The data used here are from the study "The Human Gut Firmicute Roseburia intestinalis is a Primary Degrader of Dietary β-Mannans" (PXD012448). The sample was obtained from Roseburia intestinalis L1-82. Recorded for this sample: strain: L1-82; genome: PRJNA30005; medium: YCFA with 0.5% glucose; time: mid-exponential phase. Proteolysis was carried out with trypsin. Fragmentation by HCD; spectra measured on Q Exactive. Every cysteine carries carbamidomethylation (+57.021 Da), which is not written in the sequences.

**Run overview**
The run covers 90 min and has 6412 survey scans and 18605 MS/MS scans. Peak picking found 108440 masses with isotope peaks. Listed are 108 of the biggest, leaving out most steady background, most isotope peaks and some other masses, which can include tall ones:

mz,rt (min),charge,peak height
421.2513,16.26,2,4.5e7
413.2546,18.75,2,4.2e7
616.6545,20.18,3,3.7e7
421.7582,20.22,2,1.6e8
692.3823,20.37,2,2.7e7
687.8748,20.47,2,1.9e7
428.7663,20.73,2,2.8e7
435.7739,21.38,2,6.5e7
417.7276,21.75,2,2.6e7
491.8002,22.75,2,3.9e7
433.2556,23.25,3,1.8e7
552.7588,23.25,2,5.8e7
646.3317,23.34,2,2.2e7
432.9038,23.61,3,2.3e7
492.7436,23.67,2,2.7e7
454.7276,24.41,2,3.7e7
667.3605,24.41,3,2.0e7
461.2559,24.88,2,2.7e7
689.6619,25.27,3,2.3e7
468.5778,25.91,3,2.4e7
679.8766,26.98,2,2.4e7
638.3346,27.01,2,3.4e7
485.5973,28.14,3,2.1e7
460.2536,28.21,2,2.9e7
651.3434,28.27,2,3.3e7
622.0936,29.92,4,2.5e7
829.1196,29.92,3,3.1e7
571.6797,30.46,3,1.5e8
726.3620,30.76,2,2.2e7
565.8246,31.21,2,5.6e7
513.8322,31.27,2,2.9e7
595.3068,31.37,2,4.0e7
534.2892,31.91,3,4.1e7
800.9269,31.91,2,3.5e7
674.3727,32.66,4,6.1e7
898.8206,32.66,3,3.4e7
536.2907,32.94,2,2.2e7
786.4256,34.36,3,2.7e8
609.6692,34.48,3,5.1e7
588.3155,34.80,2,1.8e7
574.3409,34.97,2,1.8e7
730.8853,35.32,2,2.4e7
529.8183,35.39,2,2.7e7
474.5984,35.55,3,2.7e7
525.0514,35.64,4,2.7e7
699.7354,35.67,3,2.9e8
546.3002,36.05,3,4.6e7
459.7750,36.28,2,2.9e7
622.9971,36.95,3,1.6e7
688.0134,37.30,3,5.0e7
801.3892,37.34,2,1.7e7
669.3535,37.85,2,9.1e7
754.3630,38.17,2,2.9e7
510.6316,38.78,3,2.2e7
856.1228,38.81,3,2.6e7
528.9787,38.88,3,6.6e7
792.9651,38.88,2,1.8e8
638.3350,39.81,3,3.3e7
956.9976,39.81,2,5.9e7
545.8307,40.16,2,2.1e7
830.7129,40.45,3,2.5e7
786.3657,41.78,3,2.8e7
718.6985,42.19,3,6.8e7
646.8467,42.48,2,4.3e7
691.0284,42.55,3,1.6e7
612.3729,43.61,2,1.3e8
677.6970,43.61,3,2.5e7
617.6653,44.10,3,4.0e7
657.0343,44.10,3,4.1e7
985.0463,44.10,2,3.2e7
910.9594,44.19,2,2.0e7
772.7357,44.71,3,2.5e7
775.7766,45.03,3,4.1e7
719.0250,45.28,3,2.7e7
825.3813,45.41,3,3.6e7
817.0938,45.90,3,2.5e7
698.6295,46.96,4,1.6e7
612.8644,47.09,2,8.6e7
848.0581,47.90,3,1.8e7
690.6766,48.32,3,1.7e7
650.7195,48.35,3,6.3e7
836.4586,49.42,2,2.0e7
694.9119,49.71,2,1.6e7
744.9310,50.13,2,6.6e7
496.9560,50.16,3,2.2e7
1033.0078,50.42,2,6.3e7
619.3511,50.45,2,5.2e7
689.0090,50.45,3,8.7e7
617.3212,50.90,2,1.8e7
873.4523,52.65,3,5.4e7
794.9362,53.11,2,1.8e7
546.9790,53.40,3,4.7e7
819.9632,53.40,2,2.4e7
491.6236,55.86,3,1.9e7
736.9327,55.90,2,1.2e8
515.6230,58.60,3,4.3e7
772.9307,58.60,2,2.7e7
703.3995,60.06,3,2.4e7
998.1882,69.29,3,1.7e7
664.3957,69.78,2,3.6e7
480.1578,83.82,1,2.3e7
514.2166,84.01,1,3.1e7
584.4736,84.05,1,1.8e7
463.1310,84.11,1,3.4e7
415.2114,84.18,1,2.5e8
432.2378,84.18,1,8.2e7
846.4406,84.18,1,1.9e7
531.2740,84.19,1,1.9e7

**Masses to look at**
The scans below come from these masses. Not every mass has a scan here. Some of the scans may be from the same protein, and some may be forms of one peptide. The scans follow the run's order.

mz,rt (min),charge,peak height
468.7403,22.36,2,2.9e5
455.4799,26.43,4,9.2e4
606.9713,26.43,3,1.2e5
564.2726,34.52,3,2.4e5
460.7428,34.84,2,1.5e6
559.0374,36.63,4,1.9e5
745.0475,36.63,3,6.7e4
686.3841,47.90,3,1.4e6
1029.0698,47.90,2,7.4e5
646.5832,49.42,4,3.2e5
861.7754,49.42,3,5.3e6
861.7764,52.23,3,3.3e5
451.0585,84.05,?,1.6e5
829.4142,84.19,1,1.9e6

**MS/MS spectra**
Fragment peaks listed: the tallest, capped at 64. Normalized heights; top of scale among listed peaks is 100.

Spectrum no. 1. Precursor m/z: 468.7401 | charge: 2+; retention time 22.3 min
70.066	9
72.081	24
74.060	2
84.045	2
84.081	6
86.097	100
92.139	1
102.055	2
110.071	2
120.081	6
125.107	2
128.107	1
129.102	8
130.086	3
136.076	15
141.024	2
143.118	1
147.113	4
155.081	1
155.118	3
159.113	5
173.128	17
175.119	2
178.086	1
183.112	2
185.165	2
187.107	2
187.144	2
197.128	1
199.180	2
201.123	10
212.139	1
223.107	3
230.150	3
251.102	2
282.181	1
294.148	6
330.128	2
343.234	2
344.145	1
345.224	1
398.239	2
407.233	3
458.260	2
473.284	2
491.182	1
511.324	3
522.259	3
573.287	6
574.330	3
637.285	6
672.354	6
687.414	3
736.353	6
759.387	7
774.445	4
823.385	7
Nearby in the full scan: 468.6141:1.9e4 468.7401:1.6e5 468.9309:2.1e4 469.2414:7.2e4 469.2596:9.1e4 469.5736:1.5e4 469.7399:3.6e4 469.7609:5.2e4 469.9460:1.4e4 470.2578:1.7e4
Putative IDs:
#1 LSVDDLM(ox)K (99%)
Peak identities: 72.081 (immonium V) | 84.081 (immonium K-NH3) | 86.097 (immonium L/I) | 129.102 (y1-H2O) | 130.086 (y1-NH3) | 147.113 (y1) | 159.113 (internal SV-CO) | 173.128 (a2) | 183.112 (b2-H2O) | 187.107 (internal SV) | 201.123 (b2) | 230.150 (y2-CH4SO) | 282.181 (b3-H2O) | 294.148 (y2) | 330.128 (internal VDD) | 343.234 (y3-CH4SO) | 344.145 (internal DDL) | 407.233 (y3) | 458.260 (y4-CH4SO) | 491.182 (internal DDLM(ox)) | 522.259 (y4) | 573.287 (y5-CH4SO) | 637.285 (y5) | 672.354 (y6-CH4SO) | 736.353 (y6) | 759.387 (y7-CH4SO) | 823.385 (y7)
Likely co-fragmented peptide: YSLTQGLR (2+, m/z 469.26): 175.119 (y1) | 251.102 (b2) | 345.224 (y3) | 473.284 (y4) | 574.330 (y5) | 687.414 (y6) | 774.445 (y7)

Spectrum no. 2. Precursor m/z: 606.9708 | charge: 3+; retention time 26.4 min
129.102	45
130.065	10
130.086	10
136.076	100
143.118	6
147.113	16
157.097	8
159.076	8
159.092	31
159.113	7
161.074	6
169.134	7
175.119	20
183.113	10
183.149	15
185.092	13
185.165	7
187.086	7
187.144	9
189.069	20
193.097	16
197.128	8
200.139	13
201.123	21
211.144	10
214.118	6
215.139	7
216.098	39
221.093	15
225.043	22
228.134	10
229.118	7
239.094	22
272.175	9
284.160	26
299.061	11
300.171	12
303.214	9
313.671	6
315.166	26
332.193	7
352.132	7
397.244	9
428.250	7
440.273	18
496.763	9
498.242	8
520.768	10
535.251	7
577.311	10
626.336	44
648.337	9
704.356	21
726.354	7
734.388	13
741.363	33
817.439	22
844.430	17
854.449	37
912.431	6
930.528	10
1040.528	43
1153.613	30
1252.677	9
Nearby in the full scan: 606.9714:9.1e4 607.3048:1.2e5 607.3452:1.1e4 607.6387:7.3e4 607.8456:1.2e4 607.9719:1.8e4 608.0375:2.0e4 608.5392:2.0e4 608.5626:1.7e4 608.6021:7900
Putative IDs:
#1 MGYSQVLWLDGEHRK (99%)
Peak identities: 129.102 (y1-H2O) | 130.086 (y1-NH3) | 136.076 (immonium Y) | 147.113 (y1) | 159.092 (immonium W) | 161.074 (a2) | 189.069 (b2) | 193.097 (internal GY-CO) | 200.139 (internal QV-CO) | 201.123 (internal LD-CO) | 216.098 (internal SQ) | 221.093 (internal GY) | 228.134 (internal QV) | 229.118 (internal LD) | 272.175 (internal LW-CO) | 300.171 (internal LW) | 303.214 (y2) | 313.671 (y5^2) | 315.166 (internal SQV) | 352.132 (b3) | 428.250 (internal SQVL) | 440.273 (y3) | 520.768 (y8^2) | 577.311 (y9^2) | 626.336 (y5) | 734.388 (y12^2) | 741.363 (y6) | 844.430 (y14^2) | 854.449 (y7) | 1040.528 (y8) | 1153.613 (y9) | 1252.677 (y10)

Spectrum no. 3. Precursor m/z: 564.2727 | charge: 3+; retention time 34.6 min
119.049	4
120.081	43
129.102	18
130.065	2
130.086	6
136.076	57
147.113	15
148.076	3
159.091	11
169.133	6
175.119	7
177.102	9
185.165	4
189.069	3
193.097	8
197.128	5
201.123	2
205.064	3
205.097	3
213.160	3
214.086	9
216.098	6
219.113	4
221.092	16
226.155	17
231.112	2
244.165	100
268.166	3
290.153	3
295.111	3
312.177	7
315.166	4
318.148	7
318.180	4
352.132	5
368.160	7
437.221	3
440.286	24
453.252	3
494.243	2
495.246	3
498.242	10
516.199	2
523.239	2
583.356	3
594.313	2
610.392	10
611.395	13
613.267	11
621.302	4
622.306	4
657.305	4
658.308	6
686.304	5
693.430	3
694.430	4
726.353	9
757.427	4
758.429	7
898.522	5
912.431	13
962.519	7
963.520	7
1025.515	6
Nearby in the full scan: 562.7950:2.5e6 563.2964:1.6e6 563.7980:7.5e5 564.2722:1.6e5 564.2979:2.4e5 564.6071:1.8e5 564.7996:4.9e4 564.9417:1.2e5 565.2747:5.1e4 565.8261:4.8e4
Compared with scan 2, this peptide measures about 128.09 Da lighter. Shared peaks include that scan's b2 and b3. Shifted by that mass: scan 2's y2 to 175.119 (y1 here), y3 to 312.177 (y2 here), y5 to 498.242 (y4 here), y6 to 613.267 (y5 here), y7 to 726.353 (y6 here).
Putative IDs:
#1 MGYSQVLWLDGEHR (99%)
Peak identities: 136.076 (immonium Y) | 159.091 (immonium W) | 175.119 (y1) | 189.069 (b2) | 312.177 (y2) | 315.166 (internal SQV) | 352.132 (b3) | 498.242 (y4) | 613.267 (y5) | 726.353 (y6) | 912.431 (y7) | 1025.515 (y8)
Likely co-fragmented peptide: YGFM(ox)GIPVPK (2+, m/z 562.79): 147.113 (y1) | 221.092 (b2) | 244.165 (y2) | 368.160 (b3) | 440.286 (y4) | 610.392 (y6) | 757.427 (y7)

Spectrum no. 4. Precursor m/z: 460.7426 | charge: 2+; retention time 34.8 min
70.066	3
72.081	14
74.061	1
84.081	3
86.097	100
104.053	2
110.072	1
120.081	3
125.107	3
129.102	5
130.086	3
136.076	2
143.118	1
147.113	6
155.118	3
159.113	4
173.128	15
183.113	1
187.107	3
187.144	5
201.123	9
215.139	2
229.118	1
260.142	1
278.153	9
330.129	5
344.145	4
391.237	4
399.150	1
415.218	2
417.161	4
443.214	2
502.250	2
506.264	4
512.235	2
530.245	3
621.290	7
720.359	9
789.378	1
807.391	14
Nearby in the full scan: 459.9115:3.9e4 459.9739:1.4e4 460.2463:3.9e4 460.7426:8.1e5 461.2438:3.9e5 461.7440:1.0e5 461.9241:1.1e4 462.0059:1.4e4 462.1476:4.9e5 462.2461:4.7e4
Relative to scan 1, this peptide measures about 16.00 Da lighter. Recurring here: that scan's b2 and y1. Shifted by that mass: that scan's y2 to 278.153, y3 to 391.237, y4 to 506.264, y5 to 621.290, y6 to 720.359.
Putative IDs:
#1 LSVDDLMK (99%)
Peak identities: 72.081 (immonium V) | 84.081 (immonium K-NH3) | 86.097 (immonium L/I) | 104.053 (immonium M) | 129.102 (y1-H2O) | 130.086 (y1-NH3) | 147.113 (y1) | 159.113 (internal SV-CO) | 173.128 (a2) | 183.113 (b2-H2O) | 187.107 (internal SV) | 201.123 (b2) | 229.118 (internal DL) | 260.142 (y2-H2O) | 278.153 (y2) | 330.129 (internal VDD) | 344.145 (internal DDL) | 391.237 (y3) | 415.218 (b4) | 417.161 (internal SVDD) | 443.214 (internal VDDL) | 502.250 (a5) | 506.264 (y4) | 512.235 (b5-H2O) | 530.245 (b5) | 621.290 (y5) | 720.359 (y6) | 789.378 (y7-H2O) | 807.391 (y7)

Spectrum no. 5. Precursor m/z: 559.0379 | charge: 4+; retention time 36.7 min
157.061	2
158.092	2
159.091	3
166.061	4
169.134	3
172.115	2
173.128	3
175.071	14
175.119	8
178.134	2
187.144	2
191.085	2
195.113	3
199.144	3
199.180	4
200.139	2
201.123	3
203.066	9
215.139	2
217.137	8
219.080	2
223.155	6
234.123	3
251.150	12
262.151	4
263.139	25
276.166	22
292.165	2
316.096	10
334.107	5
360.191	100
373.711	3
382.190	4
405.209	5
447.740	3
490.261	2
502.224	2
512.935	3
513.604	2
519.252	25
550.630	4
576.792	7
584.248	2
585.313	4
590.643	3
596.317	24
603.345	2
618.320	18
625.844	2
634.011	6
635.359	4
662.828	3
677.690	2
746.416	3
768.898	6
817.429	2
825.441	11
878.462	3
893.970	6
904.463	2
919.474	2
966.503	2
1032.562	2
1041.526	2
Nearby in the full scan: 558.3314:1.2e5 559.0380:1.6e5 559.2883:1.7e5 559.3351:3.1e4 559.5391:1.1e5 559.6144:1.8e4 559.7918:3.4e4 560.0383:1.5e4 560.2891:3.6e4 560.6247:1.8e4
Putative IDs:
#1 DSMIHLLRDWGYKVNETR (99%)
Peak identities: 158.092 (y1-NH3) | 159.091 (immonium W) | 175.071 (a2) | 175.119 (y1) | 191.085 (internal SM-CO) | 203.066 (b2) | 219.080 (internal SM) | 223.155 (internal IH-CO) | 251.150 (internal IH) | 276.166 (y2) | 292.165 (internal YK) | 316.096 (b3-H2O) | 334.107 (b3) | 373.711 (y6^2) | 382.190 (internal MIH) | 405.209 (y3) | 502.224 (y4-NH3) | 512.935 (y12^3) | 519.252 (y4) | 550.630 (y13^3) | 576.792 (y9^2) | 584.248 (b5) | 596.317 (y14^3) | 618.320 (y5) | 634.011 (y15^3) | 662.828 (b11^2) | 677.690 (y16^3) | 746.416 (y6) | 768.898 (y12^2) | 825.441 (y13^2) | 893.970 (y14^2)

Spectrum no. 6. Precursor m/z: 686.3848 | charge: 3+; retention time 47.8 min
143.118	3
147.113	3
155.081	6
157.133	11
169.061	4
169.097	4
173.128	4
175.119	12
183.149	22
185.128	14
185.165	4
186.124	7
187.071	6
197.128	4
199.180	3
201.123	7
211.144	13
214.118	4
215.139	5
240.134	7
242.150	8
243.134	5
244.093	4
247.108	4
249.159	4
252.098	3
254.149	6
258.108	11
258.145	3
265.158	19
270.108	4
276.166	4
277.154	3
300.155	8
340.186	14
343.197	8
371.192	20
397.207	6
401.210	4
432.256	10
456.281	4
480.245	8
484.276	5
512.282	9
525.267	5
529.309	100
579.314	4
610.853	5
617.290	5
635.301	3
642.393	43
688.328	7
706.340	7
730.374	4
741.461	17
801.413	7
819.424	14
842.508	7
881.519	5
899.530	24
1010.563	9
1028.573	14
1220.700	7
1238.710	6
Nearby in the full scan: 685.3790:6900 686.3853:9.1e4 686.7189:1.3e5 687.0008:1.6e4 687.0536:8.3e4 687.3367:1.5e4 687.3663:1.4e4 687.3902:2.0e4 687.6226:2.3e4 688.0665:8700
Putative IDs:
#1 IAGEIYTAPIEGTVLPGVTR (99%)
Peak identities: 155.081 (internal PG) | 157.133 (a2) | 169.061 (internal GE-H2O) | 169.097 (internal AP) | 173.128 (internal TV-CO) | 175.119 (y1) | 183.149 (internal PI-CO) | 185.128 (b2) | 187.071 (internal GE) | 201.123 (internal TV) | 211.144 (internal PI) | 215.139 (internal EI-CO) | 240.134 (internal GTV-H2O) | 242.150 (b3) | 243.134 (internal EI) | 249.159 (internal IY-CO) | 254.149 (internal PGV) | 258.108 (internal AGE) | 258.145 (internal GTV) | 265.158 (y5^2) | 276.166 (y2) | 277.154 (internal IY) | 300.155 (internal GEI) | 340.186 (internal PIE) | 343.197 (a4) | 371.192 (b4) | 397.207 (internal PIEG) | 432.256 (y4) | 456.281 (a5) | 484.276 (b5) | 512.282 (y5-NH3) | 529.309 (y5) | 610.853 (y12-H2O^2) | 642.393 (y6) | 730.374 (b7-H2O) | 741.461 (y7) | 801.413 (b8-H2O) | 819.424 (b8) | 842.508 (y8) | 881.519 (y9-H2O) | 899.530 (y9) | 1010.563 (y10-H2O) | 1028.573 (y10) | 1220.700 (y12-H2O) | 1238.710 (y12)

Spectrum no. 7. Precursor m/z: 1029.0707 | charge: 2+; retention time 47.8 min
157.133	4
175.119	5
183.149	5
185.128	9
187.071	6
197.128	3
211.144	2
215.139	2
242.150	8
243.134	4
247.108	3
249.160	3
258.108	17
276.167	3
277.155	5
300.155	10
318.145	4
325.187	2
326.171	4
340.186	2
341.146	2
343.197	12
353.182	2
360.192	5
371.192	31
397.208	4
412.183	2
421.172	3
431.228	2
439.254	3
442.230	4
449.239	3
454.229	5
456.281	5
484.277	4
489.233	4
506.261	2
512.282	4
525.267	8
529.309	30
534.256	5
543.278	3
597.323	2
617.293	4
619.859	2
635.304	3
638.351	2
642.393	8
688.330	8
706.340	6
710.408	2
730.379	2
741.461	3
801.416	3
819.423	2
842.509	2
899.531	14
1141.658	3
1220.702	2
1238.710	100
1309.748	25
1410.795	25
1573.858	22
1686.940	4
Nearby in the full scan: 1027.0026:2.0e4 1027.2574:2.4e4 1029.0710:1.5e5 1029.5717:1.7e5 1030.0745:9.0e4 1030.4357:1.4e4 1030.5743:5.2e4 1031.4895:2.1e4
Same neutral mass as scan 6, in a different charge state and at about the same time. The peaks in common include scan 6's y1, y2, y5, y6, y7, y8, y9 and y12.
Putative IDs:
#1 IAGEIYTAPIEGTVLPGVTR (99%)
Peak identities: 157.133 (a2) | 175.119 (y1) | 183.149 (internal PI-CO) | 185.128 (b2) | 187.071 (internal GE) | 211.144 (internal PI) | 215.139 (internal EI-CO) | 242.150 (b3) | 243.134 (internal EI) | 249.160 (internal IY-CO) | 258.108 (internal AGE) | 276.167 (y2) | 277.155 (internal IY) | 300.155 (internal GEI) | 340.186 (internal PIE) | 343.197 (a4) | 353.182 (b4-H2O) | 371.192 (b4) | 397.208 (internal PIEG) | 449.239 (internal IYTA) | 456.281 (a5) | 484.277 (b5) | 512.282 (y5-NH3) | 529.309 (y5) | 597.323 (internal PIEGTV) | 619.859 (y12^2) | 642.393 (y6) | 730.379 (b7-H2O) | 741.461 (y7) | 801.416 (b8-H2O) | 819.423 (b8) | 842.509 (y8) | 899.531 (y9) | 1141.658 (y11) | 1220.702 (y12-H2O) | 1238.710 (y12) | 1309.748 (y13) | 1410.795 (y14) | 1573.858 (y15) | 1686.940 (y16)

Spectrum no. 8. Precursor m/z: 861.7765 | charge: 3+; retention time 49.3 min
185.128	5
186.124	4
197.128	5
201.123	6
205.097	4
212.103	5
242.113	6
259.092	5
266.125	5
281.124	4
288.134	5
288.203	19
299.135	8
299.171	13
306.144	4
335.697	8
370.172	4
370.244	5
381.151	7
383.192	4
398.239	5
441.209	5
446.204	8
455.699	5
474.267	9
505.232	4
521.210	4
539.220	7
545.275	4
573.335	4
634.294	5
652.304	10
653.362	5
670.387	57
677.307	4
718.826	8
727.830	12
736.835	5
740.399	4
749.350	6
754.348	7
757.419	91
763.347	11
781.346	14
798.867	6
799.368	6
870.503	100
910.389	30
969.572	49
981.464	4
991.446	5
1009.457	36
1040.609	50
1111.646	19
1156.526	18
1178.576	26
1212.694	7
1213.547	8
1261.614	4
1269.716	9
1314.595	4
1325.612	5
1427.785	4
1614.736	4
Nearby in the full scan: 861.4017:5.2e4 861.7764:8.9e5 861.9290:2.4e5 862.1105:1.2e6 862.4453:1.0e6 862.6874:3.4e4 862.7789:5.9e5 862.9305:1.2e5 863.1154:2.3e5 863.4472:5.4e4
Putative IDs:
#1 AGHDGTLEEVFGTGTAAVISPVGELR (99%)
Peak identities: 197.128 (internal PV) | 201.123 (internal IS) | 205.097 (internal FG) | 259.092 (internal EE) | 266.125 (b3) | 288.134 (internal FGT-H2O) | 288.203 (y2) | 306.144 (internal FGT) | 335.697 (y6^2) | 381.151 (b4) | 383.192 (internal PVGE) | 455.699 (b9^2) | 474.267 (y4) | 505.232 (b10^2) | 521.210 (b6-H2O) | 539.220 (b6) | 573.335 (y5) | 634.294 (b7-H2O) | 652.304 (b7) | 653.362 (y6-NH3) | 670.387 (y6) | 677.307 (b14-H2O^2) | 727.830 (b15-H2O^2) | 736.835 (b15^2) | 740.399 (y7-NH3) | 757.419 (y7) | 781.346 (b8) | 798.867 (b17-H2O^2) | 799.368 (b17-H2O^2 13C) | 870.503 (y8) | 910.389 (b9) | 969.572 (y9) | 981.464 (a10) | 991.446 (b10-H2O) | 1009.457 (b10) | 1040.609 (y10) | 1111.646 (y11) | 1156.526 (b11) | 1212.694 (y12) | 1213.547 (b12) | 1269.716 (y13) | 1314.595 (b13) | 1427.785 (y15) | 1614.736 (b17)

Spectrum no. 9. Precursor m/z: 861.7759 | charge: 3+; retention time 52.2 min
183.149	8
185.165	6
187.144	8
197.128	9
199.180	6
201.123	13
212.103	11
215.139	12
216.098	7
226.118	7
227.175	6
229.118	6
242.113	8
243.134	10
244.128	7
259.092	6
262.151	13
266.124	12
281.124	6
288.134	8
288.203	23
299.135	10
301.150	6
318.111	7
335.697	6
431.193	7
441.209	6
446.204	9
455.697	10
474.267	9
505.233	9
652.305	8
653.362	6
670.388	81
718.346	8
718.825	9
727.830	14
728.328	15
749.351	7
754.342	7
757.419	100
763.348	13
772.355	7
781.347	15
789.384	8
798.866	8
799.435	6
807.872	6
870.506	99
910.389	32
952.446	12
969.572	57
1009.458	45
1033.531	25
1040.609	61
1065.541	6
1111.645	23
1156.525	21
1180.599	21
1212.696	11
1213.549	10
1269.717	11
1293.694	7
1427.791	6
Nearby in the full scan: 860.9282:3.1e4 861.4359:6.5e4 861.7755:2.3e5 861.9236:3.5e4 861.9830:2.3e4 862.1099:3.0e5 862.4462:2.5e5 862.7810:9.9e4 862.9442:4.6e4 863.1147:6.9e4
Same precursor as scan 8, but 3 min later. Recurring here: scan 8's y7, y8, y9, y10, y11, y12, y13 and y15.
Putative IDs:
#1 AGHDGTLEEVFGTGTAAVISPVGELR (99%)
Peak identities: 187.144 (internal TL-CO) | 197.128 (internal PV) | 201.123 (internal IS) | 215.139 (internal TL) | 216.098 (internal GTG) | 226.118 (internal TAA-H2O) | 229.118 (internal EV) | 243.134 (internal LE) | 244.128 (internal TAA) | 259.092 (internal EE) | 266.124 (b3) | 288.203 (y2) | 301.150 (internal GTAA) | 335.697 (y6^2) | 455.697 (b9^2) | 474.267 (y4) | 505.233 (b10^2) | 652.305 (b7) | 653.362 (y6-NH3) | 670.388 (y6) | 727.830 (b15-H2O^2) | 728.328 (b15-H2O^2 13C) | 757.419 (y7) | 772.355 (b16^2) | 781.347 (b8) | 798.866 (b17-H2O^2) | 807.872 (b17^2) | 870.506 (y8) | 910.389 (b9) | 969.572 (y9) | 1009.458 (b10) | 1040.609 (y10) | 1111.645 (y11) | 1156.525 (b11) | 1212.696 (y12) | 1213.549 (b12) | 1269.717 (y13) | 1427.791 (y15)
Likely co-fragmented peptide: IGMELFYAEGPEIVR (2+, m/z 862.44): 431.193 (b4) | 799.435 (y7) | 1033.531 (y9) | 1180.599 (y10)

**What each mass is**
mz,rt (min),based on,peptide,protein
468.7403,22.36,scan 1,LSVDDLM(ox)K,ilvE
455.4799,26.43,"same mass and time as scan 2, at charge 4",MGYSQVLWLDGEHRK,ilvE
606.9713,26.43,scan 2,MGYSQVLWLDGEHRK,ilvE
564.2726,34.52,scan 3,MGYSQVLWLDGEHR,ilvE
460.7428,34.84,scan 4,LSVDDLMK,ilvE
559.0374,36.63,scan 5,DSMIHLLRDWGYKVNETR,ilvE
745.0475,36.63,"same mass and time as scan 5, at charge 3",DSMIHLLRDWGYKVNETR,ilvE
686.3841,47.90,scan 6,IAGEIYTAPIEGTVLPGVTR,ilvE
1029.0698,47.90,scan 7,IAGEIYTAPIEGTVLPGVTR,ilvE
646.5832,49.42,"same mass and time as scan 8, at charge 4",AGHDGTLEEVFGTGTAAVISPVGELR,ilvE
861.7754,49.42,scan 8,AGHDGTLEEVFGTGTAAVISPVGELR,ilvE
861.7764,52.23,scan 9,AGHDGTLEEVFGTGTAAVISPVGELR,ilvE
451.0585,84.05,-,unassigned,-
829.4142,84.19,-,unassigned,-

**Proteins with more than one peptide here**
- Scans 1, 2, 3, 4, 5, 6, 7, 8 and 9: 6 peptides of branched-chain-amino-acid transaminase (ilvE, C7GDU3). These scans cover residues 245-259 and 273-344 of its 387 residues.